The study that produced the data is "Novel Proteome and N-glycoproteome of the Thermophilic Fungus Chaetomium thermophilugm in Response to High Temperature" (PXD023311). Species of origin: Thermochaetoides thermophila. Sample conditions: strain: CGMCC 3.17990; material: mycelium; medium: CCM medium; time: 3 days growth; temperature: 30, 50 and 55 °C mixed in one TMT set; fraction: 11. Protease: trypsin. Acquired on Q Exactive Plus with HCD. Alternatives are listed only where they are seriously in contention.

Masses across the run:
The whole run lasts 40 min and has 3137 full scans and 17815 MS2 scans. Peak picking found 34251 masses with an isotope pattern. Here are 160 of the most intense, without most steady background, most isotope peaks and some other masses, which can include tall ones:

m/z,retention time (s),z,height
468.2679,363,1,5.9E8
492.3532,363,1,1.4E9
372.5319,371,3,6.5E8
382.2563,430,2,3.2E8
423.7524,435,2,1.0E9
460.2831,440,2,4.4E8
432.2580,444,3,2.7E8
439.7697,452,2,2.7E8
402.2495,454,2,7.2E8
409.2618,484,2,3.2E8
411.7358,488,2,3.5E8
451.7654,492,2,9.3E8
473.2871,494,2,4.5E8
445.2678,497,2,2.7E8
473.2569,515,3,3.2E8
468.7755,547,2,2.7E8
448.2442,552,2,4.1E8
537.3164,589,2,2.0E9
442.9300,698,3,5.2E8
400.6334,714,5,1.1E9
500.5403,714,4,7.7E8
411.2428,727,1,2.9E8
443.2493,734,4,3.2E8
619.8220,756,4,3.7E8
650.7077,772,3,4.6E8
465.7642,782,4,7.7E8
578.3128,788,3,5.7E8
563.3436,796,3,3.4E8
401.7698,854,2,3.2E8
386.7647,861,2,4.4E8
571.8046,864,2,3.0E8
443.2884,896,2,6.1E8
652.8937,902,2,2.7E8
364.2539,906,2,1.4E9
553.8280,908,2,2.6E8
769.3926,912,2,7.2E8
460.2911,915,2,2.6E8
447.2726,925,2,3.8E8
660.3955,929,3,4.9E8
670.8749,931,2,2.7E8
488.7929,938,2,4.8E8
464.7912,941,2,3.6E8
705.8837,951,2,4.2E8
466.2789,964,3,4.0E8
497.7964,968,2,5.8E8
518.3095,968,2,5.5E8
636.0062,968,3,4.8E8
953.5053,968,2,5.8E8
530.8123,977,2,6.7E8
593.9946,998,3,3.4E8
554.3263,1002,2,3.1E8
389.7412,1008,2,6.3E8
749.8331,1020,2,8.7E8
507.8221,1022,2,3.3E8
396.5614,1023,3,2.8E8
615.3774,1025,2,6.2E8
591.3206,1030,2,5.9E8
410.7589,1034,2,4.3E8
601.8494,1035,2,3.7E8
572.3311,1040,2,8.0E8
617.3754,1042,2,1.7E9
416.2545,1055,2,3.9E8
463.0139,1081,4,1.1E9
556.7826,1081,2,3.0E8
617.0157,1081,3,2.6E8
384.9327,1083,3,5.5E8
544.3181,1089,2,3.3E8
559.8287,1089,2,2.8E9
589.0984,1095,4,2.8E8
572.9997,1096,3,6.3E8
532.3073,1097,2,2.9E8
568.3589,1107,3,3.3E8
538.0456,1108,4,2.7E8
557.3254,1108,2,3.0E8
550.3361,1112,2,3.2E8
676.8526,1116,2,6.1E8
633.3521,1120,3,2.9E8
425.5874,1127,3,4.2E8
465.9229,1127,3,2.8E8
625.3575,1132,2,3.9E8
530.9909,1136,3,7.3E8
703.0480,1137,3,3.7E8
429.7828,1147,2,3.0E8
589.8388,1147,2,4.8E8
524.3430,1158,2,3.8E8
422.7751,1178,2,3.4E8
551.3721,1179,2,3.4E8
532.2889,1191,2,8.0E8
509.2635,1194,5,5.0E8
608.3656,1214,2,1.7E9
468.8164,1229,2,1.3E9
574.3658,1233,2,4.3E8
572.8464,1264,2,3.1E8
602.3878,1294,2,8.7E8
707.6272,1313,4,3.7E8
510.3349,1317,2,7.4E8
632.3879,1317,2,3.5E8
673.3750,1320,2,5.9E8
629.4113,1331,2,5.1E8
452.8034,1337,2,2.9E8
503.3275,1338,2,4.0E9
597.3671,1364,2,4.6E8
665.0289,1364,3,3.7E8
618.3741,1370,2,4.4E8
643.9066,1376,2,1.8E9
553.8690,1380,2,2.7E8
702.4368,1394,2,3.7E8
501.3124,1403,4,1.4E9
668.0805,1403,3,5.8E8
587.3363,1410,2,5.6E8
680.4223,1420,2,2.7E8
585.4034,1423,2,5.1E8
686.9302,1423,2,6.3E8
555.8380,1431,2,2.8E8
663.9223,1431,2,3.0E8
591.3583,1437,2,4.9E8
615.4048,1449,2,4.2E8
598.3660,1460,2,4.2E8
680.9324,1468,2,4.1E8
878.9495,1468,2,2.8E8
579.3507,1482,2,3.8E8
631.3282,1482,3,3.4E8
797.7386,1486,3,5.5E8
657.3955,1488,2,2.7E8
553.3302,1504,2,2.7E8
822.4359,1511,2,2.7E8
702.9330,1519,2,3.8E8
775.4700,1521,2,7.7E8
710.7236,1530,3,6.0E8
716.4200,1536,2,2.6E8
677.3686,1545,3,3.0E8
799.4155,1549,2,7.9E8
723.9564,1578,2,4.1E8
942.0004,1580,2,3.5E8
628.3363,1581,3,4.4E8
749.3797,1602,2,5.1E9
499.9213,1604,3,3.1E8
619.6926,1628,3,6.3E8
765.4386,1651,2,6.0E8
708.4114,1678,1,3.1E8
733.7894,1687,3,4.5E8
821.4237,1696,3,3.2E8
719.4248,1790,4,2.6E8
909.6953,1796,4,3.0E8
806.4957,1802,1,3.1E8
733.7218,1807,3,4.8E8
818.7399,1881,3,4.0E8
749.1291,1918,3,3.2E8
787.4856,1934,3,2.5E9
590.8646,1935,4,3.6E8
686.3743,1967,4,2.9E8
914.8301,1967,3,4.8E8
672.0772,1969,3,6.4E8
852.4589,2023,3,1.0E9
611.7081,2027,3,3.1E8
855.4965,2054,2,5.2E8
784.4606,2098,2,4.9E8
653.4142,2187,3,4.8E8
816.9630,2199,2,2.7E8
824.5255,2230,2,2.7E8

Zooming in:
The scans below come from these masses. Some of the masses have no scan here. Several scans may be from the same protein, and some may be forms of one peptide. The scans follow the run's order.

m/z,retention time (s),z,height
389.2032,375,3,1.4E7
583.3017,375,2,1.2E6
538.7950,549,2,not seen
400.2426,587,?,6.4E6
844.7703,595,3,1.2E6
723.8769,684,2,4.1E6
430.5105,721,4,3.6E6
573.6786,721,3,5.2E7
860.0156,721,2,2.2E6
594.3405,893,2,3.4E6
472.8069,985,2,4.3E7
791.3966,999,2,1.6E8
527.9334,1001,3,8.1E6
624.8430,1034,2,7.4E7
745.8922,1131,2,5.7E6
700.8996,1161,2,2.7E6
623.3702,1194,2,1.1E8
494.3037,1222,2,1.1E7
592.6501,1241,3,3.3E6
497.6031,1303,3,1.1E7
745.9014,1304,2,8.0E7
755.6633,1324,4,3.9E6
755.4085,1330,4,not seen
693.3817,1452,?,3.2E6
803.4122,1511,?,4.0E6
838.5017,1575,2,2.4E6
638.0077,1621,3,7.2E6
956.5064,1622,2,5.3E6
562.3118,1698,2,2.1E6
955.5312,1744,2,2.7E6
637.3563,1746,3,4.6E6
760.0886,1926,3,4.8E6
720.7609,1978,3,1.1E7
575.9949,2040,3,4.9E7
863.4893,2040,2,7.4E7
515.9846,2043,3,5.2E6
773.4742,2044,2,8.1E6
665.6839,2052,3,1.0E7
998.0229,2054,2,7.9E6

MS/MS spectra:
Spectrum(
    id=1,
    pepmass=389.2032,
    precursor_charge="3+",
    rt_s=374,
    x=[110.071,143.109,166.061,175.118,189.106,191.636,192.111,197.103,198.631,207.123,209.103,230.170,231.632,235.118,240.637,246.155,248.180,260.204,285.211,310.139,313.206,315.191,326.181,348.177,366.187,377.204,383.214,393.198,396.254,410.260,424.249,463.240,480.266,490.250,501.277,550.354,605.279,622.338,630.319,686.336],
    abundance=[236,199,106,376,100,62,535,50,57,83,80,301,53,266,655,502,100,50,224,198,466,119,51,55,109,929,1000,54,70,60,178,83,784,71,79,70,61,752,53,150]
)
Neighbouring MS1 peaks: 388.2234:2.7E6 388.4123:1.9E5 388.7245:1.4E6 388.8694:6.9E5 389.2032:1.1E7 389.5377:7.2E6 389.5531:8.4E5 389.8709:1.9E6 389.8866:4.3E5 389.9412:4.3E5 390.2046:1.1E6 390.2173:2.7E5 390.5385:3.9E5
Ions assigned: y1 at 175.118, y2 at 246.155, y3 at 383.214, y3++ at 192.111, y4 at 480.266, y4++ at 240.637, b1 at 377.204, b4 at 686.336, y3-NH3 at 366.187, y4-NH3 at 463.240, b2-CH4SO at 410.260, b4-CH4SO at 622.338, int(PH-CO) at 207.123, int(HA) at 209.103, int(PH) at 235.118, int(PPD) at 310.139, H immonium at 110.071, intact tag at 230.170
Best match: (+229.16)-M(+15.99)PPDPHAR
Est. probability: 0.99
From: Small ribosomal subunit protein uS5m (CTHT_0005690, G0RY75, Chaetomium thermophilum)

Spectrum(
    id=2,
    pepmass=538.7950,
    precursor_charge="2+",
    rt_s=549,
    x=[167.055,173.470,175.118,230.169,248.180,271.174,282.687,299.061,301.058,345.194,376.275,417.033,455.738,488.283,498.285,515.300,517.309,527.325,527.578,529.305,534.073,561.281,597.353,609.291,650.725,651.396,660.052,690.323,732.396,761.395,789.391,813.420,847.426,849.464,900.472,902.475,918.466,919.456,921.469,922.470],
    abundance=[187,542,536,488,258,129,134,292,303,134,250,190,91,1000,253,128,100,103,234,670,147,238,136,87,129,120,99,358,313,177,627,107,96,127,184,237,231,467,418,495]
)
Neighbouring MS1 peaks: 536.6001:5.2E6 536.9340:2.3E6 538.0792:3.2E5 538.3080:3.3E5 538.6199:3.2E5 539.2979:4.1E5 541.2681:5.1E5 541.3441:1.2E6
Ions assigned: none
Best match: none found

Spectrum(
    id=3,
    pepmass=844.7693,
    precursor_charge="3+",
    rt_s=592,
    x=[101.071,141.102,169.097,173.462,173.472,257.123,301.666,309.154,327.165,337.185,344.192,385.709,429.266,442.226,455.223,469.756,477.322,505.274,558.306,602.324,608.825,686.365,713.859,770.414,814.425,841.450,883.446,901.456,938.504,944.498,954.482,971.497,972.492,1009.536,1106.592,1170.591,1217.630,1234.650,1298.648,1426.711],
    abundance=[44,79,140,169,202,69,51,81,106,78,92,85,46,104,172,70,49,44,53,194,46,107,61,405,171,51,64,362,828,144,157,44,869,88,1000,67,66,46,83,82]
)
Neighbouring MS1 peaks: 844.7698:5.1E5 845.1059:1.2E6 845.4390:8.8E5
Ions assigned: y5 at 505.274, y6 at 602.324, y6++ at 301.666, y7++ at 337.185, y8 at 770.414, y8++ at 385.709, y9 at 841.450, y10 at 938.504, y10++ at 469.756, y11 at 1009.536, y12 at 1106.592, y13 at 1234.650, b2 at 429.266, b3 at 558.306, b4 at 686.365, b5 at 814.425, b6 at 901.456, b7 at 972.492, b9 at 1170.591, b10 at 1298.648, b11 at 1426.711, y13-NH3 at 1217.630, y13-H2O++ at 608.825, b6-H2O at 883.446, b7-H2O at 954.482, a7 at 944.498, int(AP-CO) at 141.102, int(AP) at 169.097, int(QQ) at 257.123, int(PTQ-H2O) at 309.154, int(PTQ) at 327.165, int(PTQQ) at 455.223, Q immonium at 101.071
Best match: (+229.16)-AQQ(+0.98)QQSAPTQQPAPAPAPATTGR
Est. probability: 0.90
From: SANT SWI3, ADA2, N-coR and TFIIIB'' DNA-binding domain-containing protein (CTHT_0072500, G0SFX6, Chaetomium thermophilum)

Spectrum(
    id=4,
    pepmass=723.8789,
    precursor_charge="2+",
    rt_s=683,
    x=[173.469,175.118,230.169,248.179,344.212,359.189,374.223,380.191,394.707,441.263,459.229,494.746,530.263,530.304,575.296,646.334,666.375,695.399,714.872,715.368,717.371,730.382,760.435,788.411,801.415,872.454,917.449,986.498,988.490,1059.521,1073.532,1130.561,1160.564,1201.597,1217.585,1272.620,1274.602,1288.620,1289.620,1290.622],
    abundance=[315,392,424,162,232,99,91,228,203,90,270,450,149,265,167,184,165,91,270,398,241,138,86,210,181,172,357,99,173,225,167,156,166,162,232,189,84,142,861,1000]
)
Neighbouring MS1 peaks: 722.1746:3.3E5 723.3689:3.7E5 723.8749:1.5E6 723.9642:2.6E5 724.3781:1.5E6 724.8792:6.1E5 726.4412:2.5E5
Ions assigned: y1 at 175.118, y6 at 530.304, y8 at 730.382, y9 at 801.415, y10 at 872.454, y11 at 986.498, y12 at 1073.532, y13 at 1160.564, b2 at 374.223, b4 at 575.296, b5 at 646.334, b6 at 717.371, b7 at 788.411, b8 at 917.449, b9 at 988.490, b10 at 1059.521, b11 at 1130.561, b12 at 1201.597, p-H2O++ at 714.872, p-NH3++ at 715.368, intact tag at 230.169
Best match: (+229.16)-GSSNAAAEAAAAAR
Est. probability: 0.99
From: Mitochondrial distribution and morphology protein (CTHT_0030550, G0S3T3, Chaetomium thermophilum)

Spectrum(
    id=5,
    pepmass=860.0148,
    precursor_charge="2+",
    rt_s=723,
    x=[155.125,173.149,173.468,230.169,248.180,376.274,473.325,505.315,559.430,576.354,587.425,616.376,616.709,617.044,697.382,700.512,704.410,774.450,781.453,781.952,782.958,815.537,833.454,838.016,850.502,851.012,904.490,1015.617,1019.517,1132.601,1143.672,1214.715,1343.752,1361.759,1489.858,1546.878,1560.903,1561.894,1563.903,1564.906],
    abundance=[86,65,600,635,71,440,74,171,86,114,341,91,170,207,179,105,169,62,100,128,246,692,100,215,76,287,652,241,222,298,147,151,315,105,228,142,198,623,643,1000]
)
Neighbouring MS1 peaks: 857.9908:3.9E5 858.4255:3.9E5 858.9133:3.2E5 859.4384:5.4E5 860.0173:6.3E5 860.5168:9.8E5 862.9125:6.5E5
Ions assigned: y1 at 376.274, y2 at 505.315, y3 at 576.354, y4 at 704.410, y5 at 833.454, y6 at 904.490, y7 at 1019.517, y8 at 1132.601, b1 at 587.425, b2 at 700.512, b3 at 815.537, b5 at 1015.617, b6 at 1143.672, b7 at 1214.715, b8 at 1343.752, a1 at 559.430, p-H2O++ at 851.012, intact tag at 230.169
Best match: (+229.16)-K(+229.16)IDAEQAEK(+229.16)
Est. probability: 0.99
From: Uncharacterized protein (CTHT_0009310, G0S0A3, Chaetomium thermophilum)

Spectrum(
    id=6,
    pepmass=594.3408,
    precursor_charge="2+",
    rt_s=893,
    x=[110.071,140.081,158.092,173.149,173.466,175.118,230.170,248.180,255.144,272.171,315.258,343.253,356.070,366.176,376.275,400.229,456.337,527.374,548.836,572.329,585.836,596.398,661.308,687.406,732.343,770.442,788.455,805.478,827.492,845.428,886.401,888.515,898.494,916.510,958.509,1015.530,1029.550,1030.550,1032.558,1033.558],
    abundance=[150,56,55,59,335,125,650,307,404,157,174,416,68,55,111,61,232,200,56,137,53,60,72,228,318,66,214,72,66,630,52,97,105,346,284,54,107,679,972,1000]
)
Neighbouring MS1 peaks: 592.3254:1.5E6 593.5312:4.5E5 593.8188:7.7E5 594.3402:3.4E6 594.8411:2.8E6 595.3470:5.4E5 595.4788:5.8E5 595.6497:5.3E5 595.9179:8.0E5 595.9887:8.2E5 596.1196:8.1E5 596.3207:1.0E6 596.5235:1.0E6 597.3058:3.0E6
Ions assigned: y1 at 175.118, y2 at 272.171, y3 at 400.229, y5 at 661.308, y6 at 732.343, y7 at 845.428, b1 at 343.253, b2 at 456.337, b3 at 527.374, b4 at 687.406, b5 at 788.455, b6 at 916.510, y1-NH3 at 158.092, y2-NH3 at 255.144, b5-H2O at 770.442, b6-H2O at 898.494, a1 at 315.258, a6 at 888.515, intact tag at 230.170
Best match: (+229.16)-LIAC(+57.02)TQPR
Est. probability: 0.99
From: RNA helicase (CTHT_0005780, G0RY84, Chaetomium thermophilum)

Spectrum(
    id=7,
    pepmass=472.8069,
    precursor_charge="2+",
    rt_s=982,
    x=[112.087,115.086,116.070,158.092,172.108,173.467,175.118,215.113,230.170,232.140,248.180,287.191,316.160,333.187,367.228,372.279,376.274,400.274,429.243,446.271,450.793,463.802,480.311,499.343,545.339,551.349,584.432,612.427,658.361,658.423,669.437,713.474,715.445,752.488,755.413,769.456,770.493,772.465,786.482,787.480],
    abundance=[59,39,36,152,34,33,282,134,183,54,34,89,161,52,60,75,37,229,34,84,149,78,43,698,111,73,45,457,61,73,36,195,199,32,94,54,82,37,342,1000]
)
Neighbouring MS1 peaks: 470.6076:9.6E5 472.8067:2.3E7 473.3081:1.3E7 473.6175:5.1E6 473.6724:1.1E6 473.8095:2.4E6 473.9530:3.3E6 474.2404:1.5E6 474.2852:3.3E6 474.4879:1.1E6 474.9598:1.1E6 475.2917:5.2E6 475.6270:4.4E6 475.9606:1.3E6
Ions assigned: y1 at 175.118, y2 at 232.140, y3 at 333.187, y4 at 446.271, y5 at 545.339, y6 at 658.423, b1 at 287.191, b2 at 400.274, b3 at 499.343, b4 at 612.427, b5 at 713.474, b6 at 770.493, y1-NH3 at 158.092, y2-NH3 at 215.113, y3-NH3 at 316.160, y4-NH3 at 429.243, b6-H2O at 752.488, a2 at 372.279, a4 at 584.432, p-H2O++ at 463.802, R-NH3 immonium at 112.087, intact tag at 230.170
Best match: (+229.16)-GLVITGR
Est. probability: 0.99
From: TUG ubiquitin-like domain-containing protein (CTHT_0054180, G0SBN2, Chaetomium thermophilum)

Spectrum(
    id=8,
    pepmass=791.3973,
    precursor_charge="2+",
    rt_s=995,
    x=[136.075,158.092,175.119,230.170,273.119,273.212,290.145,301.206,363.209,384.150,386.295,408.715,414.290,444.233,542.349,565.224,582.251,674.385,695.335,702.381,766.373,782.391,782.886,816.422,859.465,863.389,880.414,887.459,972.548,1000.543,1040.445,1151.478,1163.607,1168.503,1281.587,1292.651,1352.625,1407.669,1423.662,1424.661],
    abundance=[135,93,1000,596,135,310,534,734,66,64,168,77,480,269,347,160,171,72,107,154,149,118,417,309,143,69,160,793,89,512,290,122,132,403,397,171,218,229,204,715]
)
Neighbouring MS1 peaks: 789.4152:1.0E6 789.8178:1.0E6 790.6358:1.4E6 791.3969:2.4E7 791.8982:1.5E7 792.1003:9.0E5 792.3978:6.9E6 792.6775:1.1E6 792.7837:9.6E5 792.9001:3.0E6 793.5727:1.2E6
Ions assigned: y1 at 175.119, y2 at 290.145, y4 at 582.251, y5 at 695.335, y6 at 766.373, y7 at 880.414, y8 at 1040.445, y9 at 1168.503, y10 at 1281.587, b1 at 301.206, b2 at 414.290, b3 at 542.349, b4 at 702.381, b5 at 816.422, b6 at 887.459, b7 at 1000.543, b8 at 1163.607, b9 at 1292.651, b10 at 1407.669, y1-NH3 at 158.092, y2-NH3 at 273.119, y4-NH3 at 565.224, y7-NH3 at 863.389, y9-NH3 at 1151.478, a1 at 273.212, a2 at 386.295, a4 at 674.385, a6 at 859.465, a7 at 972.548, p-H2O++ at 782.391, p-NH3++ at 782.886, Y immonium at 136.075, intact tag at 230.170
Best match: (+229.16)-AIQC(+57.02)NAIYEDR
Est. probability: 0.99
From: Argininosuccinate synthase (CTHT_0016030, G0S254, Chaetomium thermophilum)

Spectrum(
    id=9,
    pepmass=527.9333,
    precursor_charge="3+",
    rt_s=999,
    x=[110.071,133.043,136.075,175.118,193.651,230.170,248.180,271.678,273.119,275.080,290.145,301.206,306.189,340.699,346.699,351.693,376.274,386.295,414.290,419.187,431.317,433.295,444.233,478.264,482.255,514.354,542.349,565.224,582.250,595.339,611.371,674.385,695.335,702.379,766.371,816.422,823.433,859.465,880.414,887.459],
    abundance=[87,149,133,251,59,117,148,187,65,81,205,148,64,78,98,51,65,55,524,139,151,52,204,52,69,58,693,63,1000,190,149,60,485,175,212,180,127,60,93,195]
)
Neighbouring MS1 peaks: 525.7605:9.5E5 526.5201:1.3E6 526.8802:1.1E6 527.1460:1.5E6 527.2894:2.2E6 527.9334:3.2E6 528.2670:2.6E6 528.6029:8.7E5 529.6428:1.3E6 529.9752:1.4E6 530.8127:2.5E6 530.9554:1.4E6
Same neutral mass as scan 8, in a different charge state and at about the same time. Recurring here: scan 8's b5, b6, y1, y2, y4, y5, y6 and y7.
Ions assigned: y1 at 175.118, y2 at 290.145, y3 at 419.187, y4 at 582.250, y5 at 695.335, y6 at 766.371, y7 at 880.414, b1 at 301.206, b2 at 414.290, b3 at 542.349, b4 at 702.379, b5 at 816.422, b6 at 887.459, y2-NH3 at 273.119, y4-NH3 at 565.224, a2 at 386.295, a3 at 514.354, a4 at 674.385, a6 at 859.465, int(C(+57.02)N) at 275.080, C(cam) immonium at 133.043, Y immonium at 136.075, intact tag at 230.170
Best match: (+229.16)-AIQC(+57.02)NAIYEDR
Est. probability: 0.99
From: Argininosuccinate synthase (CTHT_0016030, G0S254, Chaetomium thermophilum)

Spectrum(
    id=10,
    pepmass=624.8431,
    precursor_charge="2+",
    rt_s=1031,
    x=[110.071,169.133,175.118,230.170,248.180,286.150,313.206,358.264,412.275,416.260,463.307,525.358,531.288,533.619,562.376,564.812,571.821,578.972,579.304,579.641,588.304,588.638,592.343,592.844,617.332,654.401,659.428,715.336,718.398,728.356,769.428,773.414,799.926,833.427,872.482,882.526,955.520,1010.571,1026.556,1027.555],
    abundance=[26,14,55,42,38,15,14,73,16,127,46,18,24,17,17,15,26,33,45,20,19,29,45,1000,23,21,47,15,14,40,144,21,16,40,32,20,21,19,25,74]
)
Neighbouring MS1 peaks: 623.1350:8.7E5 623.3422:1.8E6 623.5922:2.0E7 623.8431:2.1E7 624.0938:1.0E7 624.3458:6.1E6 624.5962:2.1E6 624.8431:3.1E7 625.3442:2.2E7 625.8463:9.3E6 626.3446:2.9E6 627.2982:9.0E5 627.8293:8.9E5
Ions assigned: y1 at 175.118, y3 at 416.260, y4 at 531.288, y6 at 773.414, y7 at 872.482, b4 at 718.398, b5 at 833.427, y2-NH3 at 286.150, b2-CH4SO at 412.275, b3-CH4SO at 525.358, b4-CH4SO at 654.401, b5-CH4SO at 769.428, b7-CH4SO at 1010.571, p-CH4SO++ at 592.844, intact tag at 230.170
Best match: (+229.16)-M(+15.99)VIEDLQR
Est. probability: 0.90
From: Argininosuccinate synthase (CTHT_0016030, G0S254, Chaetomium thermophilum)

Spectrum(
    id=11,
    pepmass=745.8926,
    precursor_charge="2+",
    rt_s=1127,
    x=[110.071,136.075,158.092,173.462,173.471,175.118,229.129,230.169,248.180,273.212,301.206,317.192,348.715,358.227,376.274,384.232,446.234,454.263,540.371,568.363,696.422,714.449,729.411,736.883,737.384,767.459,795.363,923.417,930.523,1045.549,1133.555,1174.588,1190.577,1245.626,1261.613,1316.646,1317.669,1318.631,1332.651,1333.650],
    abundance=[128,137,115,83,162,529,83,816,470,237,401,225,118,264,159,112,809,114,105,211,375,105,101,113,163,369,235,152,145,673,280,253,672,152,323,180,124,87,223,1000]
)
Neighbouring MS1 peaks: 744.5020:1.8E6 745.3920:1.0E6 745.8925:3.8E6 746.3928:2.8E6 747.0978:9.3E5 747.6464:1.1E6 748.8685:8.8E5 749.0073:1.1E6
Ions assigned: y1 at 175.118, y3 at 317.192, y4 at 446.234, y7 at 795.363, y8 at 923.417, y10 at 1133.555, y11 at 1190.577, b1 at 301.206, b2 at 358.227, b4 at 568.363, b5 at 696.422, b6 at 767.459, b7 at 930.523, b8 at 1045.549, b9 at 1174.588, b10 at 1245.626, y1-NH3 at 158.092, y2-NH3 at 229.129, a1 at 273.212, a4 at 540.371, p-H2O++ at 736.883, p-NH3++ at 737.384, Y immonium at 136.075, intact tag at 230.169
Best match: (+229.16)-AGPLQAYDEAAR
Est. probability: 0.99
From: Peptidase S54 rhomboid domain-containing protein (CTHT_0060150, G0SEY6, Chaetomium thermophilum)

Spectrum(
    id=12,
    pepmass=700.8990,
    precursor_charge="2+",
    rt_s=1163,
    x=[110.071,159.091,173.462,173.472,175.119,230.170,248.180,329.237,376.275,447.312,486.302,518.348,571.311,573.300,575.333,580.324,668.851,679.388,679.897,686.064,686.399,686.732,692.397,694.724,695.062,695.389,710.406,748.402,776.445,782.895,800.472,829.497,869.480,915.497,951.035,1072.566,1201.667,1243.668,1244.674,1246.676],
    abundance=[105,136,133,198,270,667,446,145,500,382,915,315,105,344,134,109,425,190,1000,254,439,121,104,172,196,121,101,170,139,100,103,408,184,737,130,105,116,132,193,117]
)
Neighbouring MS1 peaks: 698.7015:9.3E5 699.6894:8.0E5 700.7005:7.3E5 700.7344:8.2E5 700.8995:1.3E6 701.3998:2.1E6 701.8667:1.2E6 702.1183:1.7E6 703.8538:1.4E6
Ions assigned: y1 at 175.119, y4 at 486.302, y10 at 1072.566, b1 at 329.237, b6 at 800.472, b7 at 915.497, intact tag at 230.170
Best match: (+229.16)-VAGTLEDPTLR
Est. probability: 0.90
From: Peptidase S54 rhomboid domain-containing protein (CTHT_0060150, G0SEY6, Chaetomium thermophilum)

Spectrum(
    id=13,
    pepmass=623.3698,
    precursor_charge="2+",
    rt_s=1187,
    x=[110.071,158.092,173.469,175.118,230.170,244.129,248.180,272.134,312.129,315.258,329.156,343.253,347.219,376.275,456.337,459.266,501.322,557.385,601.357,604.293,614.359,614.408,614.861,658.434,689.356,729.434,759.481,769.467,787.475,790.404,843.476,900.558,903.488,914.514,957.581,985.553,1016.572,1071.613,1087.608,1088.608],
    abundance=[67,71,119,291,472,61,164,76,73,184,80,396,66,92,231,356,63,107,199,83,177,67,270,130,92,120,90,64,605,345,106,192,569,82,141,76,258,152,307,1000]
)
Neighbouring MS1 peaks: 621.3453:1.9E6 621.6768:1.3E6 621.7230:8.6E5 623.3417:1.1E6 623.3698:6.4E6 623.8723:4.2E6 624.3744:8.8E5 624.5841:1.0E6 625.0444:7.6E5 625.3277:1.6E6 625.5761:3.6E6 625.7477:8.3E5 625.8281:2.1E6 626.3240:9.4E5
Ions assigned: y1 at 175.118, y4 at 459.266, y6 at 689.356, y7 at 790.404, y8 at 903.488, b1 at 343.253, b2 at 456.337, b3 at 557.385, b4 at 658.434, b5 at 787.475, b6 at 900.558, b7 at 957.581, b8 at 1071.613, y1-NH3 at 158.092, y2-NH3 at 272.134, y3-NH3 at 329.156, b5-H2O at 769.467, a1 at 315.258, a5 at 759.481, p-H2O++ at 614.359, p-NH3++ at 614.861, intact tag at 230.170
Best match: (+229.16)-LITTEIGNR
Est. probability: 0.99
From: Putative heat shock protein (CTHT_0058070, G0SCQ6, Chaetomium thermophilum)

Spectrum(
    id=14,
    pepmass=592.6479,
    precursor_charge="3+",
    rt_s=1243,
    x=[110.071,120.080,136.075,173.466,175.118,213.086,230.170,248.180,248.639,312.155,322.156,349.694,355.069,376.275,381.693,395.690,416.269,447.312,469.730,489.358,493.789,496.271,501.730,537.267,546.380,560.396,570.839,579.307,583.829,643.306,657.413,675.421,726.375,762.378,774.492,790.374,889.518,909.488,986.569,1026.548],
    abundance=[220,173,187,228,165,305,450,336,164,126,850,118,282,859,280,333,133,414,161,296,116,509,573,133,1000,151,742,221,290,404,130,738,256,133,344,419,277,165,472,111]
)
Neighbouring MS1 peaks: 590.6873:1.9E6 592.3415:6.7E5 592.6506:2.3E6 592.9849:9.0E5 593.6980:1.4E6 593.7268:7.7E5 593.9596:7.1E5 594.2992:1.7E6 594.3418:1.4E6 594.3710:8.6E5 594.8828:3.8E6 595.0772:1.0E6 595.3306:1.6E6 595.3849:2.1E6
Ions assigned: y1 at 376.275, y2 at 489.358, y3 at 546.380, y4 at 675.421, y5 at 774.492, y6 at 889.518, y7 at 986.569, y7++ at 493.789, b2 at 496.271, b2++ at 248.639, b3 at 643.306, b3++ at 322.156, b4 at 790.374, b4++ at 395.690, b6++ at 501.730, y4-H2O at 657.413, b3-CH4SO at 579.307, b4-CH4SO at 726.375, a4 at 762.378, int(PD) at 213.086, int(PDV) at 312.155, H immonium at 110.071, F immonium at 120.080, intact tag at 230.170
Best match: (+229.16)-EHM(+15.99)FPDVEGLK(+229.16)
Est. probability: 0.99
From: glutaryl-CoA dehydrogenase (ETF) (CTHT_0016680, G0S2B8, Chaetomium thermophilum)

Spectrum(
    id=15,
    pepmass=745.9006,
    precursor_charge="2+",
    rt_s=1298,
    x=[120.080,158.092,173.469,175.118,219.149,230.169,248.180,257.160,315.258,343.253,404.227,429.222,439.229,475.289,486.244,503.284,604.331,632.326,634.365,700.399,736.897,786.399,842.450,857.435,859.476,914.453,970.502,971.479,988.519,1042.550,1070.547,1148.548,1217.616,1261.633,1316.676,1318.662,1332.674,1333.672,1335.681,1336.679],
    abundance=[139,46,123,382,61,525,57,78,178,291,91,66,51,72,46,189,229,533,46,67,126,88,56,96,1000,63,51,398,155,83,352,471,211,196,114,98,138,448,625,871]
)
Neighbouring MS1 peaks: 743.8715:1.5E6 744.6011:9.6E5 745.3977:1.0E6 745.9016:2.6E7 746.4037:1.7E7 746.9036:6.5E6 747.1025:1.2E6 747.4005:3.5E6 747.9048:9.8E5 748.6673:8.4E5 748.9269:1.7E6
Ions assigned: y1 at 175.118, y6 at 634.365, y9 at 859.476, y10 at 988.519, y11 at 1148.548, b1 at 343.253, b2 at 503.284, b3 at 632.326, b5 at 786.399, b6 at 857.435, b7 at 914.453, b8 at 971.479, b9 at 1070.547, b10 at 1217.616, b11 at 1316.676, y1-NH3 at 158.092, y2-NH3 at 257.160, y3-NH3 at 404.227, y9-NH3 at 842.450, y10-H2O at 970.502, a1 at 315.258, a2 at 475.289, a3 at 604.331, a9 at 1042.550, p-H2O++ at 736.897, int(PGAGGV) at 439.229, F immonium at 120.080, intact tag at 230.169
Best match: (+229.16)-LC(+57.02)EPGAGGVFVR
Est. probability: 0.99
From: Uncharacterized protein (CTHT_0009310, G0S0A3, Chaetomium thermophilum)

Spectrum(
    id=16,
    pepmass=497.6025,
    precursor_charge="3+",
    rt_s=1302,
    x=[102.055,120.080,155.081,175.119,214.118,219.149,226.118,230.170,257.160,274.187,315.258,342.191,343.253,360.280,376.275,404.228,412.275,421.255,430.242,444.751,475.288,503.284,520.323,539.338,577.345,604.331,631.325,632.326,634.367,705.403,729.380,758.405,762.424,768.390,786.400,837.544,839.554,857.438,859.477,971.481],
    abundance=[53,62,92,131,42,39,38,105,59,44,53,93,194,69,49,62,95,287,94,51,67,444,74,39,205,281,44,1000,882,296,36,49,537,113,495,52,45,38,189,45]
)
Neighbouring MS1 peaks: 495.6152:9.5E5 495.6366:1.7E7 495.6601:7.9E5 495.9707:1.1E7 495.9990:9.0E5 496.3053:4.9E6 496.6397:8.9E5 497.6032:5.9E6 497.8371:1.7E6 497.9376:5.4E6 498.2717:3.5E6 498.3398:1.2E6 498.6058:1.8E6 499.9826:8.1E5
Same neutral mass as scan 15, in a different charge state and at about the same time. Recurring here: that scan's b2, b3, b5, b6, b8, y1, y6 and y9.
Ions assigned: y1 at 175.119, y2 at 274.187, y3 at 421.255, y4 at 520.323, y5 at 577.345, y6 at 634.367, y7 at 705.403, y8 at 762.424, y9 at 859.477, y9++ at 430.242, b1 at 343.253, b2 at 503.284, b3 at 632.326, b4 at 729.380, b5 at 786.400, b6 at 857.438, b8 at 971.481, y2-NH3 at 257.160, y3-NH3 at 404.228, b5-H2O at 768.390, a1 at 315.258, a2 at 475.288, a3 at 604.331, a5 at 758.405, int(PG) at 155.081, int(GGV) at 214.118, int(PGA) at 226.118, E immonium at 102.055, F immonium at 120.080, intact tag at 230.170
Best match: (+229.16)-LC(+57.02)EPGAGGVFVR
Est. probability: 0.99
From: Uncharacterized protein (CTHT_0009310, G0S0A3, Chaetomium thermophilum)

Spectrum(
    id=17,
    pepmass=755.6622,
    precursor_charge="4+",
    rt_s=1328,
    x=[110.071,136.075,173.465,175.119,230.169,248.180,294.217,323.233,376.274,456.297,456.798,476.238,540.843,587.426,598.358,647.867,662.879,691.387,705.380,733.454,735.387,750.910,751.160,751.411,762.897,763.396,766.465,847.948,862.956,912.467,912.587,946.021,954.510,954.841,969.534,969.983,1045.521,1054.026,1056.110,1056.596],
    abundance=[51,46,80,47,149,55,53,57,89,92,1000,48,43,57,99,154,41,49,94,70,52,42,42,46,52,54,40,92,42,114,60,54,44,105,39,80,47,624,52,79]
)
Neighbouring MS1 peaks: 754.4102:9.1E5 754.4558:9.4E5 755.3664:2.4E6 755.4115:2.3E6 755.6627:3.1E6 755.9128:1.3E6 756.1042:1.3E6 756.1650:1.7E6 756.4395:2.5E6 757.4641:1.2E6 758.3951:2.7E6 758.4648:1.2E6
Ions assigned: y1 at 175.119, y3++ at 323.233, y9++ at 647.867, y10++ at 705.380, y11++ at 762.897, y13++ at 847.948, y14++ at 912.467, y15++ at 969.983, y17++ at 1054.026, b1 at 587.426, b1++ at 294.217, b4 at 912.587, b4++ at 456.798, b6++ at 540.843, b7++ at 598.358, b8++ at 662.879, b9++ at 691.387, b12++ at 862.956, y17-NH3++ at 1045.521, p-H2O++++ at 750.910, p-NH3++++ at 751.160, Y immonium at 136.075, intact tag at 230.169, p-NH3++++ 13C at 751.411, y11++ 13C at 763.396
Best match: (+229.16)-K(+229.16)PIDPADEGLDDSGVYQDLK(+229.16)R isolated at M+1
Est. probability: 0.99
From: Small ribosomal subunit protein uS5m (CTHT_0005690, G0RY75, Chaetomium thermophilum)

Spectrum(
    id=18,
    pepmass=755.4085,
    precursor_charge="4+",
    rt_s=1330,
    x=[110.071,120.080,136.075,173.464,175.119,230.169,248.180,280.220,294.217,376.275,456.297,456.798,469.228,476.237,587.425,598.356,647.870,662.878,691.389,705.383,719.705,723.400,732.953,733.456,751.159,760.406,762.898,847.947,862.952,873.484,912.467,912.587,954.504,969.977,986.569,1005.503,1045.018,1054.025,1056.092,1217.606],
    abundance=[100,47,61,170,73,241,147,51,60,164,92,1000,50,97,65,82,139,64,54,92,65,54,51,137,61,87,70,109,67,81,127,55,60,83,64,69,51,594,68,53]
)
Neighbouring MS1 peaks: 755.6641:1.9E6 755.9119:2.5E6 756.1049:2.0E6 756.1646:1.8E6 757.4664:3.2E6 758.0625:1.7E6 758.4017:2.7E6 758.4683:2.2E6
Ions assigned: y1 at 175.119, y9++ at 647.870, y10++ at 705.383, y11++ at 762.898, y13++ at 847.947, y14++ at 912.467, y15++ at 969.977, y16++ at 1005.503, y17++ at 1054.025, b1 at 587.425, b1++ at 294.217, b4 at 912.587, b4++ at 456.798, b7++ at 598.356, b8++ at 662.878, b9++ at 691.389, b12++ at 862.952, y17-H2O++ at 1045.018, p-NH3++++ at 751.159, Y immonium at 136.075, intact tag at 230.169
Best match: (+229.16)-K(+229.16)PIDPADEGLDDSGVYQDLK(+229.16)R
Est. probability: 0.90
From: Small ribosomal subunit protein uS5m (CTHT_0005690, G0RY75, Chaetomium thermophilum)

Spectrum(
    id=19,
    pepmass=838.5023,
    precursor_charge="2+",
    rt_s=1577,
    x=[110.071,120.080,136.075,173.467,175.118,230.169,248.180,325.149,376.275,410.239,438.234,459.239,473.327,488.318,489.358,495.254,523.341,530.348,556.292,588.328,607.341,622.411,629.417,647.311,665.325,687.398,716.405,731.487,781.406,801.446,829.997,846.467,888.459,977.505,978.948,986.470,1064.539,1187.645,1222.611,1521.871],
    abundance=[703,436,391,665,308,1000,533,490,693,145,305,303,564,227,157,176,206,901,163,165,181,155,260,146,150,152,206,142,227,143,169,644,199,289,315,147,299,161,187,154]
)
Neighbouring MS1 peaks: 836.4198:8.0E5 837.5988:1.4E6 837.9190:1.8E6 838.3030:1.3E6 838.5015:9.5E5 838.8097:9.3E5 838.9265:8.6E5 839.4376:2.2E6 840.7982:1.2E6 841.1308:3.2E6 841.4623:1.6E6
Ions assigned: y1 at 376.275, y2 at 489.358, y4 at 731.487, b9 at 1187.645, p-NH3++ at 829.997, intact tag at 230.169
Best match: (+229.16)-SNLSNTVLELK(+229.16)
Est. probability: 0.90
From: RNA helicase (CTHT_0005780, G0RY84, Chaetomium thermophilum)

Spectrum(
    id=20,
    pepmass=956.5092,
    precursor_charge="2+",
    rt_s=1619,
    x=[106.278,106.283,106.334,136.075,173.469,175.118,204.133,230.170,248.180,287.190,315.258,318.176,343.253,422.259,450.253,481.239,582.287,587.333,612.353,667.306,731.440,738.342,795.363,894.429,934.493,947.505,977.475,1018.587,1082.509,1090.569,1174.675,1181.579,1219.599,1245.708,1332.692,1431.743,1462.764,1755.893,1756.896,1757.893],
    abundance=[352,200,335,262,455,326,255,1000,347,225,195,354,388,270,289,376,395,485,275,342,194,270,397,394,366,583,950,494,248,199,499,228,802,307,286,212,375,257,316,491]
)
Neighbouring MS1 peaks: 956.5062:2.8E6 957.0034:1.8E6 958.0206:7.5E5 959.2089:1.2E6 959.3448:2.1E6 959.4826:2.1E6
Ions assigned: y1 at 175.118, y7 at 731.440, y10 at 1018.587, y12 at 1174.675, y13 at 1245.708, y15 at 1462.764, b1 at 287.190, b2 at 450.253, b4 at 667.306, b5 at 738.342, b6 at 795.363, b7 at 894.429, b9 at 1082.509, b10 at 1181.579, a2 at 422.259, p-H2O++ at 947.505, Y immonium at 136.075, intact tag at 230.170
Best match: (+229.16)-GYGC(+57.02)AGVSTVASALITR
Est. probability: 0.99
From: glutaryl-CoA dehydrogenase (ETF) (CTHT_0016680, G0S2B8, Chaetomium thermophilum)

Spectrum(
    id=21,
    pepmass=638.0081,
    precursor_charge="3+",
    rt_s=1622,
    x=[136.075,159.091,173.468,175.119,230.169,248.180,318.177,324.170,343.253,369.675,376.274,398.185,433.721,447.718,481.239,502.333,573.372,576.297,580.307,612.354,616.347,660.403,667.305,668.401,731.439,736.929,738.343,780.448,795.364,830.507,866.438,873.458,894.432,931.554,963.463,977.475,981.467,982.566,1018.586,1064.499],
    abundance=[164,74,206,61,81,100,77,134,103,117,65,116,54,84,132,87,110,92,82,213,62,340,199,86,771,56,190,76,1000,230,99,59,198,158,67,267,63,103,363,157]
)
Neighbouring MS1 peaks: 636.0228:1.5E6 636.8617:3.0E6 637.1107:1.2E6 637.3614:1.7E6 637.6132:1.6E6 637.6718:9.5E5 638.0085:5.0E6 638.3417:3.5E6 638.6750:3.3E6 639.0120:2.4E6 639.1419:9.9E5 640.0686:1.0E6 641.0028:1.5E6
Same neutral mass as scan 20, in a different charge state and at about the same time. Shared peaks include scan 20's b4, b5, b6, b7, y1, y7 and y10.
Ions assigned: y1 at 175.119, y4 at 502.333, y5 at 573.372, y6 at 660.403, y7 at 731.439, y8 at 830.507, y9 at 931.554, y10 at 1018.586, b4 at 667.305, b5 at 738.343, b6 at 795.364, b7 at 894.432, b8 at 981.467, b9-H2O at 1064.499, a7 at 866.438, Y immonium at 136.075, intact tag at 230.169
Best match: (+229.16)-GYGC(+57.02)AGVSTVASALITR
Est. probability: 0.99
From: glutaryl-CoA dehydrogenase (ETF) (CTHT_0016680, G0S2B8, Chaetomium thermophilum)

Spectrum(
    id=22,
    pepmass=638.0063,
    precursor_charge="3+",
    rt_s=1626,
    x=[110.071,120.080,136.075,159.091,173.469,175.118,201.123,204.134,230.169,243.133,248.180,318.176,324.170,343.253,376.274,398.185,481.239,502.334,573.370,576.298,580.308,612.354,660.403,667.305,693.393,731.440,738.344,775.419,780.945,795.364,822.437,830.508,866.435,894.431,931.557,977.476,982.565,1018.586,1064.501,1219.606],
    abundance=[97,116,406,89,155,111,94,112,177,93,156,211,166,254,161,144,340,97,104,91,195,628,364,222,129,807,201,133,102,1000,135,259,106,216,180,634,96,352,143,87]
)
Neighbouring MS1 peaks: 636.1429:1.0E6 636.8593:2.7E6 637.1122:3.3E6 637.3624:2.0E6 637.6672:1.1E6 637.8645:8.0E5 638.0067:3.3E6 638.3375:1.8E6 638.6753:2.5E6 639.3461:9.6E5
Same precursor as scan 21 and at about the same time. Shared peaks include that scan's y1, y4, y5, y6, y7, y8, y9 and y10.
Ions assigned: y1 at 175.118, y4 at 502.334, y5 at 573.370, y6 at 660.403, y7 at 731.440, y8 at 830.508, y9 at 931.557, y10 at 1018.586, b4 at 667.305, b5 at 738.344, b6 at 795.364, b7 at 894.431, b9-H2O at 1064.501, a7 at 866.435, int(TV) at 201.123, Y immonium at 136.075, intact tag at 230.169
Best match: (+229.16)-GYGC(+57.02)AGVSTVASALITR
Est. probability: 0.99
From: glutaryl-CoA dehydrogenase (ETF) (CTHT_0016680, G0S2B8, Chaetomium thermophilum)

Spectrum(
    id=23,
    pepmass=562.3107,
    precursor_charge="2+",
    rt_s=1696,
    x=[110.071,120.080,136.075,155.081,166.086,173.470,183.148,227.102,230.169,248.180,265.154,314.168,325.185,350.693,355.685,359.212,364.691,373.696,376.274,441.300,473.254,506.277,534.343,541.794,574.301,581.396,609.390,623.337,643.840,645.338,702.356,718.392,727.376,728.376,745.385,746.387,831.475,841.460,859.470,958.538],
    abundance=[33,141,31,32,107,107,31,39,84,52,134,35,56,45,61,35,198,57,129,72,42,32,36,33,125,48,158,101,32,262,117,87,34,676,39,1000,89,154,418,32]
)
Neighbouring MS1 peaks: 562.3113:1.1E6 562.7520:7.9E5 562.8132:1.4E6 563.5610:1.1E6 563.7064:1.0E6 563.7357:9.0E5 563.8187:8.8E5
Ions assigned: y1 at 166.086, y2 at 265.154, b1 at 359.212, b3 at 473.254, b4 at 574.301, b5 at 645.338, b6 at 746.387, b7 at 859.470, b8 at 958.538, b6-H2O at 728.376, b7-H2O at 841.460, a6 at 718.392, a7 at 831.475, F immonium at 120.080, intact tag at 230.169
Best match: (+229.16)-EGGTATIVF
Est. probability: 0.99
From: Uncharacterized protein (CTHT_0009310, G0S0A3, Chaetomium thermophilum)

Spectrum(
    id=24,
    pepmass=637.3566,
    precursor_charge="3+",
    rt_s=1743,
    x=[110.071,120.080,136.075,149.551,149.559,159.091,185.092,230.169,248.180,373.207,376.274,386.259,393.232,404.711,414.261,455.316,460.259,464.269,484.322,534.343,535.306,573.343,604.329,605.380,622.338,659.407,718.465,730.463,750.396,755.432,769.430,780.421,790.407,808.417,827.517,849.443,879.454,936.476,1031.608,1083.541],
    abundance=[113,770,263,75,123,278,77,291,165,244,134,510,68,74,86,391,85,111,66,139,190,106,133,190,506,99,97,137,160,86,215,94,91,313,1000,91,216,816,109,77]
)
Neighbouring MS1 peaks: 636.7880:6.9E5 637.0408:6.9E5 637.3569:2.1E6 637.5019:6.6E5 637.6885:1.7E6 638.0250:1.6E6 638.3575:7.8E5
Ions assigned: y4 at 373.207, y5 at 730.463, y6 at 827.517, y6++ at 414.261, y8 at 1031.608, b1 at 393.232, b2 at 464.269, b3 at 535.306, b4 at 622.338, b5 at 808.417, b6 at 879.454, b7 at 936.476, b8 at 1083.541, b10++ at 769.430, b4-H2O at 604.329, b5-H2O at 790.407, a5 at 780.421, int(PS) at 185.092, int(PK(+229.16)) at 455.316, int(GFPK(+229.16)) at 659.407, F immonium at 120.080, Y immonium at 136.075, W immonium at 159.091, intact tag at 230.169
Best match: (+229.16)-YAASWAGFPK(+229.16)PSAV
Est. probability: 0.99
From: Peptide hydrolase (CTHT_0000910, G0RYX4, Chaetomium thermophilum)

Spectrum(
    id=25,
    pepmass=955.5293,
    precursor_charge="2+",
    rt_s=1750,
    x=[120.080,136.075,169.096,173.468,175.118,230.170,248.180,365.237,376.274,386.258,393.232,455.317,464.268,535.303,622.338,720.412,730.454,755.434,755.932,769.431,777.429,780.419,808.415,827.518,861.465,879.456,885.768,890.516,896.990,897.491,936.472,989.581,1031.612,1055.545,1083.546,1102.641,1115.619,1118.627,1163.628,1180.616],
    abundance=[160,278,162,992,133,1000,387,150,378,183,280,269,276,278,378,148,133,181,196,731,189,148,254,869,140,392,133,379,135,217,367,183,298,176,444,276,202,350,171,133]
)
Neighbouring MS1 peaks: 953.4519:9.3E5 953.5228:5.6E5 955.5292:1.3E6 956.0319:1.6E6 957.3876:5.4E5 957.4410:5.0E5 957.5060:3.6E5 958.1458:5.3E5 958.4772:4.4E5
The same neutral mass as scan 24, in a different charge state and at about the same time. Recurring here: scan 24's b5, b6, b7, b8, b10++, y5, y6 and y8.
Ions assigned: y5 at 730.454, y6 at 827.518, y8 at 1031.612, y9 at 1102.641, b1 at 393.232, b2 at 464.268, b3 at 535.303, b4 at 622.338, b5 at 808.415, b6 at 879.456, b7 at 936.472, b8 at 1083.546, b10++ at 769.431, b12++ at 861.465, b13++ at 896.990, a1 at 365.237, a5 at 780.419, a8 at 1055.545, int(PK(+229.16)) at 455.317, F immonium at 120.080, Y immonium at 136.075, intact tag at 230.170, b13++ 13C at 897.491
Best match: (+229.16)-YAASWAGFPK(+229.16)PSAV
Est. probability: 0.99
From: Peptide hydrolase (CTHT_0000910, G0RYX4, Chaetomium thermophilum)

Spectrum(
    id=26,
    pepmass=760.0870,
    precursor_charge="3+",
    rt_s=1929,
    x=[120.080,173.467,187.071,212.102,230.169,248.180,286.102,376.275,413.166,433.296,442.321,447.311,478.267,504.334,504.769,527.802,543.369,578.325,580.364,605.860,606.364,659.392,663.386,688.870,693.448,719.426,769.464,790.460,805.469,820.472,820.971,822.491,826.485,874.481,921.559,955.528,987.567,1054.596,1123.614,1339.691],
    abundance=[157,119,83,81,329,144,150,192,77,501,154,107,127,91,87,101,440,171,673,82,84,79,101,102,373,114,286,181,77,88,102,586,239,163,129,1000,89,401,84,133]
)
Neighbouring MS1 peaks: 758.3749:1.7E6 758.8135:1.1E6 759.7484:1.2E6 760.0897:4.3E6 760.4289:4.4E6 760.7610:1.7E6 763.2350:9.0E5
Ions assigned: none
Best match: unassigned

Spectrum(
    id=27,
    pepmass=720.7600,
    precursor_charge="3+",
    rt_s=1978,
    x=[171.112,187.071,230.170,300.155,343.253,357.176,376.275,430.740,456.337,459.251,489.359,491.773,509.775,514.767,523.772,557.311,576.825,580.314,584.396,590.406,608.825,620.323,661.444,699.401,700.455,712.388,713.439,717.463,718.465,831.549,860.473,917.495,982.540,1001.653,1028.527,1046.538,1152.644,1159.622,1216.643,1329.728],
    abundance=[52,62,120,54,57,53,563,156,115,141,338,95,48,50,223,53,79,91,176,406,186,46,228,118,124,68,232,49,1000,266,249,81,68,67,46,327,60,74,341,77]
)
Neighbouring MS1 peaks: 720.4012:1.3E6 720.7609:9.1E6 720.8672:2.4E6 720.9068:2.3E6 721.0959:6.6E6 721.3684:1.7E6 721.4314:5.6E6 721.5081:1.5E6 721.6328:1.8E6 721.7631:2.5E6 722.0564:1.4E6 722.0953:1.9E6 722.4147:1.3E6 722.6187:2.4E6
Ions assigned: y1 at 376.275, y2 at 489.359, y3 at 590.406, y4 at 661.444, y5 at 718.465, y6 at 831.549, y8 at 1001.653, b1 at 343.253, b2 at 456.337, b3 at 584.396, b4 at 713.439, b5 at 860.473, b6 at 917.495, b7 at 1046.538, b8 at 1159.622, b9 at 1216.643, b10 at 1329.728, y5-H2O at 700.455, b7-CH4SO at 982.540, b7-H2O at 1028.527, b9-CH4SO at 1152.644, int(LG) at 171.112, int(GE) at 187.071, int(GEL) at 300.155, int(GELG) at 357.176, intact tag at 230.170
Best match: (+229.16)-ILQEM(+15.99)GELGLLGATIK(+229.16)
Est. probability: 0.99
From: glutaryl-CoA dehydrogenase (ETF) (CTHT_0016680, G0S2B8, Chaetomium thermophilum)

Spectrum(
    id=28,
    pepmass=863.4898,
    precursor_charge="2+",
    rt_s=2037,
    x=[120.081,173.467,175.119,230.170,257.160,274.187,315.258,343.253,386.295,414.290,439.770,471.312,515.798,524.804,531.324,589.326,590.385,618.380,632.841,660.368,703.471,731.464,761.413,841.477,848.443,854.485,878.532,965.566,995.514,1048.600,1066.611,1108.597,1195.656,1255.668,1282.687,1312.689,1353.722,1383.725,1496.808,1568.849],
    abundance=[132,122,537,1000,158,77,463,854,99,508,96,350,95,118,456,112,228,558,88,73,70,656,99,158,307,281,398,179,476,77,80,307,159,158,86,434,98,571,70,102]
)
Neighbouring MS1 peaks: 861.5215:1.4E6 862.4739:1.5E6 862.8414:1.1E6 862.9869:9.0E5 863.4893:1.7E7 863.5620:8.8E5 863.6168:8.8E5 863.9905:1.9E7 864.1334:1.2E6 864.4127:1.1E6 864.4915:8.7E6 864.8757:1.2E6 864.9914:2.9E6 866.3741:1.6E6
Ions assigned: y1 at 175.119, y2 at 274.187, y5 at 531.324, y6 at 660.368, y7 at 761.413, y8 at 848.443, y9 at 995.514, y10 at 1108.597, y11 at 1255.668, y12 at 1312.689, y13 at 1383.725, b1 at 343.253, b2 at 414.290, b3 at 471.312, b4 at 618.380, b5 at 731.464, b6 at 878.532, b7 at 965.566, b8 at 1066.611, b9 at 1195.656, b10 at 1282.687, b11 at 1353.722, y2-NH3 at 257.160, b8-H2O at 1048.600, a1 at 315.258, a2 at 386.295, a4 at 590.385, a5 at 703.471, p-H2O++ at 854.485, F immonium at 120.081, intact tag at 230.170
Best match: (+229.16)-LAGFLFSTESAVVR
Est. probability: 0.99
From: Putative heat shock protein (CTHT_0058070, G0SCQ6, Chaetomium thermophilum)

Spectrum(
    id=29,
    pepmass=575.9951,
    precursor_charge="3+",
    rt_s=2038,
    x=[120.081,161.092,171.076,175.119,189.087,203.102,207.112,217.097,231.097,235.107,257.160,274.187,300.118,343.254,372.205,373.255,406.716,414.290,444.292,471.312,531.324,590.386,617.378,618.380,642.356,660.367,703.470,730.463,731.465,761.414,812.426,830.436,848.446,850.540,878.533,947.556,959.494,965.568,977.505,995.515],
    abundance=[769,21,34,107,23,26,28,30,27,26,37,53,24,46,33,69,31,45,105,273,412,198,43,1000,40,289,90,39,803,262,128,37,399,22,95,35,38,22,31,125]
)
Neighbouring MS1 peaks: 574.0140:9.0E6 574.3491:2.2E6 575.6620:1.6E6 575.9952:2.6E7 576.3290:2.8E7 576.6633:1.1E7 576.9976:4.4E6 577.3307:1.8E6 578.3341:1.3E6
The same neutral mass as scan 28, at another charge and at about the same time. Recurring here: scan 28's b7, y1, y2, y5, y6, y7, y8 and y9.
Ions assigned: y1 at 175.119, y2 at 274.187, y3 at 373.255, y4 at 444.292, y5 at 531.324, y6 at 660.367, y7 at 761.414, y8 at 848.446, y9 at 995.515, b1 at 343.254, b2 at 414.290, b3 at 471.312, b4 at 618.380, b5 at 731.465, b6 at 878.533, b7 at 965.568, y2-NH3 at 257.160, y6-H2O at 642.356, y7-H2O++ at 372.205, y8-H2O at 830.436, y9-H2O at 977.505, b7-H2O at 947.556, a4 at 590.386, a5 at 703.470, a6 at 850.540, int(ST-CO) at 161.092, int(ST-H2O) at 171.076, int(ST) at 189.087, int(TE-CO) at 203.102, int(FS-CO) at 207.112, int(FS-H2O) at 217.097, int(TE) at 231.097, int(FS) at 235.107, F immonium at 120.081
Best match: (+229.16)-LAGFLFSTESAVVR
Est. probability: 0.99
From: Putative heat shock protein (CTHT_0058070, G0SCQ6, Chaetomium thermophilum)

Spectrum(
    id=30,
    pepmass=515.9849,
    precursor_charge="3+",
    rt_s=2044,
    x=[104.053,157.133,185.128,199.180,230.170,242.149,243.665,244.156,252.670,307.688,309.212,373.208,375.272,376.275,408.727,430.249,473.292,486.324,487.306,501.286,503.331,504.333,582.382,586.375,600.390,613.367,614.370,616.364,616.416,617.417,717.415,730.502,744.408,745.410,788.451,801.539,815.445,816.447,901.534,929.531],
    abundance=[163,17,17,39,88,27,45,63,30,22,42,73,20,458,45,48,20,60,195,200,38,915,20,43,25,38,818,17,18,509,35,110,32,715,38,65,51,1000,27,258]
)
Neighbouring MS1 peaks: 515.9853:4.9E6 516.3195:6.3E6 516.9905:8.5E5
Ions assigned: y1 at 376.275, y2 at 504.333, y2++ at 252.670, y3 at 617.417, y3++ at 309.212, y4 at 730.502, y5 at 801.539, b2 at 430.249, b3 at 501.286, b4 at 614.370, b5 at 745.410, b6 at 816.447, b7 at 929.531, y2-H2O at 486.324, y2-NH3 at 487.306, y2-NH3++ at 244.156, y3-NH3 at 600.390, a3 at 473.292, a4 at 586.375, a5 at 717.415, a6 at 788.451, a7 at 901.534, int(AL-CO) at 157.133, int(AL) at 185.128, int(LQ) at 242.149, M immonium at 104.053, intact tag at 230.170
Best match: (+229.16)-AEALMALLQK(+229.16)
Est. probability: 0.99
From: Nudix hydrolase domain-containing protein (CTHT_0071040, G0SFJ3, Chaetomium thermophilum)

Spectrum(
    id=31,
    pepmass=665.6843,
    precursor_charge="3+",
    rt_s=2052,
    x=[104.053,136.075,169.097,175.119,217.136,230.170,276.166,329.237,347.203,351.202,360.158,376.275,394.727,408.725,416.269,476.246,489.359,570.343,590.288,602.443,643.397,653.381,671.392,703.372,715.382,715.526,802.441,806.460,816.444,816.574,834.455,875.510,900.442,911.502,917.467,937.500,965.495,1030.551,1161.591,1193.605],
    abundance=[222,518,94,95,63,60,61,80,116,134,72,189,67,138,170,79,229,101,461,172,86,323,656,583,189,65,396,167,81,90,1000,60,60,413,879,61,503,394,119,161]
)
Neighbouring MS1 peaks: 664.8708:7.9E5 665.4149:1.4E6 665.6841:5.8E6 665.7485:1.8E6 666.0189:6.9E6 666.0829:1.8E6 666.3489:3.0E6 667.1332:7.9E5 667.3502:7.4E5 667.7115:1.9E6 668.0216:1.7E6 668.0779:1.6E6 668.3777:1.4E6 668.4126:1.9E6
Ions assigned: y1 at 175.119, y2 at 276.166, y3 at 347.203, y4 at 476.246, y5 at 590.288, y6 at 703.372, y7 at 802.441, y8 at 917.467, y9 at 1030.551, y10 at 1161.591, b1 at 329.237, b2 at 416.269, b4 at 570.343, b5 at 671.392, b6 at 834.455, b7 at 965.495, b9 at 1193.605, y8-NH3 at 900.442, b5-H2O at 653.381, b6-H2O at 816.444, a5 at 643.397, a6 at 806.460, a7 at 937.500, int(MID) at 360.158, M immonium at 104.053, Y immonium at 136.075, intact tag at 230.170
Best match: (+229.16)-VSPGTYMIDVLNEATR
Est. probability: 0.99
From: TUG ubiquitin-like domain-containing protein (CTHT_0054180, G0SBN2, Chaetomium thermophilum)

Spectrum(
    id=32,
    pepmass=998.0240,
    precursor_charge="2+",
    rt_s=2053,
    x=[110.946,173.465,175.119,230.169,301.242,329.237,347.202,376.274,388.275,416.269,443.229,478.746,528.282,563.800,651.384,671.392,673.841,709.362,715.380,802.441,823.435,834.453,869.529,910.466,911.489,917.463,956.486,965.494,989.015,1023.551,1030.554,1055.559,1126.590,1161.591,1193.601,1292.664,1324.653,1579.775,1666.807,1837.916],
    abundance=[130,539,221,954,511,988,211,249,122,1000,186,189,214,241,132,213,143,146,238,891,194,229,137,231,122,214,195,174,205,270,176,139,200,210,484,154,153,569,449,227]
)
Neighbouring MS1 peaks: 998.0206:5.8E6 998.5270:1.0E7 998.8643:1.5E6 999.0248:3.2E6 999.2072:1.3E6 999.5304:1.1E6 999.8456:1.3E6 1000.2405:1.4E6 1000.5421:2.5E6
Same neutral mass as scan 31, at another charge and at about the same time. The peaks in common include that scan's b7, b9, y1, y3, y7, y8, y9 and y10.
Ions assigned: y1 at 175.119, y3 at 347.202, y7 at 802.441, y8 at 917.463, y9 at 1030.554, y10 at 1161.591, y11 at 1324.653, y14 at 1579.775, y15 at 1666.807, b1 at 329.237, b2 at 416.269, b5 at 671.392, b6 at 834.453, b7 at 965.494, b9 at 1193.601, b10 at 1292.664, a1 at 301.242, a2 at 388.275, p-H2O++ at 989.015, intact tag at 230.169
Best match: (+229.16)-VSPGTYMIDVLNEATR
Est. probability: 0.99
From: TUG ubiquitin-like domain-containing protein (CTHT_0054180, G0SBN2, Chaetomium thermophilum)

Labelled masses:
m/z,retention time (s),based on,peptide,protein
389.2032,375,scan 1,(+229.16)-M(+15.99)PPDPHAR,Small ribosomal subunit protein uS5m (G0RY75)
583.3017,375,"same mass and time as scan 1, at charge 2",(+229.16)-M(+15.99)PPDPHAR,Small ribosomal subunit protein uS5m (G0RY75)
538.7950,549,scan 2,not assigned,-
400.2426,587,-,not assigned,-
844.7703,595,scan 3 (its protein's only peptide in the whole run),(+229.16)-AQQ(+0.98)QQSAPTQQPAPAPAPATTGR,"SANT SWI3, ADA2, N-coR and TFIIIB'' DNA-binding domain-containing protein (G0SFX6) (rests on one peptide)"
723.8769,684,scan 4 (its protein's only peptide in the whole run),(+229.16)-GSSNAAAEAAAAAR,Mitochondrial distribution and morphology protein (G0S3T3) (rests on one peptide)
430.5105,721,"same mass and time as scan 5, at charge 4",(+229.16)-K(+229.16)IDAEQAEK(+229.16),Uncharacterized protein (G0S0A3)
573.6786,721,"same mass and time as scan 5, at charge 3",(+229.16)-K(+229.16)IDAEQAEK(+229.16),Uncharacterized protein (G0S0A3)
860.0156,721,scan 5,(+229.16)-K(+229.16)IDAEQAEK(+229.16),Uncharacterized protein (G0S0A3)
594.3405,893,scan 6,(+229.16)-LIAC(+57.02)TQPR,RNA helicase (G0RY84)
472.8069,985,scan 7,(+229.16)-GLVITGR,TUG ubiquitin-like domain-containing protein (G0SBN2)
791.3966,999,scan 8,(+229.16)-AIQC(+57.02)NAIYEDR,Argininosuccinate synthase (G0S254)
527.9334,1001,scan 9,(+229.16)-AIQC(+57.02)NAIYEDR,Argininosuccinate synthase (G0S254)
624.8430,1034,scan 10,(+229.16)-M(+15.99)VIEDLQR,Argininosuccinate synthase (G0S254)
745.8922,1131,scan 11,(+229.16)-AGPLQAYDEAAR,Peptidase S54 rhomboid domain-containing protein (G0SEY6)
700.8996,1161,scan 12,(+229.16)-VAGTLEDPTLR,Peptidase S54 rhomboid domain-containing protein (G0SEY6)
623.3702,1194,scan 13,(+229.16)-LITTEIGNR,Putative heat shock protein (G0SCQ6)
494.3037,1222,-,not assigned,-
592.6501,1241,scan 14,(+229.16)-EHM(+15.99)FPDVEGLK(+229.16),glutaryl-CoA dehydrogenase (ETF) (G0S2B8)
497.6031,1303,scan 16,(+229.16)-LC(+57.02)EPGAGGVFVR,Uncharacterized protein (G0S0A3)
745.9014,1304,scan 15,(+229.16)-LC(+57.02)EPGAGGVFVR,Uncharacterized protein (G0S0A3)
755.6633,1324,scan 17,(+229.16)-K(+229.16)PIDPADEGLDDSGVYQDLK(+229.16)R isolated at M+1,Small ribosomal subunit protein uS5m (G0RY75)
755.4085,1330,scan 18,(+229.16)-K(+229.16)PIDPADEGLDDSGVYQDLK(+229.16)R,Small ribosomal subunit protein uS5m (G0RY75)
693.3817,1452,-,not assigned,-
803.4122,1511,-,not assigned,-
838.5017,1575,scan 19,(+229.16)-SNLSNTVLELK(+229.16),RNA helicase (G0RY84)
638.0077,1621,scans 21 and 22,(+229.16)-GYGC(+57.02)AGVSTVASALITR,glutaryl-CoA dehydrogenase (ETF) (G0S2B8)
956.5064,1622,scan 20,(+229.16)-GYGC(+57.02)AGVSTVASALITR,glutaryl-CoA dehydrogenase (ETF) (G0S2B8)
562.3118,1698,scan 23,(+229.16)-EGGTATIVF,Uncharacterized protein (G0S0A3)
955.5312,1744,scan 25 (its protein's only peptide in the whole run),(+229.16)-YAASWAGFPK(+229.16)PSAV,Peptide hydrolase (G0RYX4) (rests on one peptide)
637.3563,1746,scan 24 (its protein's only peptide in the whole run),(+229.16)-YAASWAGFPK(+229.16)PSAV,Peptide hydrolase (G0RYX4) (rests on one peptide)
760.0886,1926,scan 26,not assigned,-
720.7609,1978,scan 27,(+229.16)-ILQEM(+15.99)GELGLLGATIK(+229.16),glutaryl-CoA dehydrogenase (ETF) (G0S2B8)
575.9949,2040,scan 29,(+229.16)-LAGFLFSTESAVVR,Putative heat shock protein (G0SCQ6)
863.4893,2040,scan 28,(+229.16)-LAGFLFSTESAVVR,Putative heat shock protein (G0SCQ6)
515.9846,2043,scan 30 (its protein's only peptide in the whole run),(+229.16)-AEALMALLQK(+229.16),Nudix hydrolase domain-containing protein (G0SFJ3) (rests on one peptide)
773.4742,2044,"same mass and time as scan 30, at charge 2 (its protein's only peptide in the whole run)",(+229.16)-AEALMALLQK(+229.16),Nudix hydrolase domain-containing protein (G0SFJ3) (rests on one peptide)
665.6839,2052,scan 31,(+229.16)-VSPGTYMIDVLNEATR,TUG ubiquitin-like domain-containing protein (G0SBN2)
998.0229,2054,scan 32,(+229.16)-VSPGTYMIDVLNEATR,TUG ubiquitin-like domain-containing protein (G0SBN2)

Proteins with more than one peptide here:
- Scans 1, 17 and 18: 2 peptides of Small ribosomal subunit protein uS5m (CTHT_0005690, G0RY75, Chaetomium thermophilum). These scans cover residues 165-172 and 294-314 of its 490 residues.
- Scans 5, 15, 16 and 23: 3 peptides of Uncharacterized protein (CTHT_0009310, G0S0A3, Chaetomium thermophilum). These scans cover residues 64-72, 261-272 and 417-425 of its 429 residues.
- Scans 6 and 19: 2 peptides of RNA helicase (CTHT_0005780, G0RY84, Chaetomium thermophilum). These scans cover residues 145-152 and 465-475 of its 764 residues.
- Scans 7, 31 and 32: 2 peptides of TUG ubiquitin-like domain-containing protein (CTHT_0054180, G0SBN2, Chaetomium thermophilum). These scans cover residues 19-34 and 115-121 of its 474 residues.
- Scans 8, 9 and 10: 2 peptides of Argininosuccinate synthase (CTHT_0016030, G0S254, Chaetomium thermophilum). These scans cover residues 84-91 and 101-111 of its 981 residues.
- Scans 11 and 12: 2 peptides of Peptidase S54 rhomboid domain-containing protein (CTHT_0060150, G0SEY6, Chaetomium thermophilum). These scans cover residues 147-157 and 294-305 of its 590 residues.
- Scans 13, 28 and 29: 2 peptides of Putative heat shock protein (CTHT_0058070, G0SCQ6, Chaetomium thermophilum). These scans cover residues 538-551 and 749-757 of its 802 residues.
- Scans 14, 20, 21, 22 and 27: 3 peptides of glutaryl-CoA dehydrogenase (ETF) (CTHT_0016680, G0S2B8, Chaetomium thermophilum). These scans cover residues 83-115 and 266-276 of its 428 residues.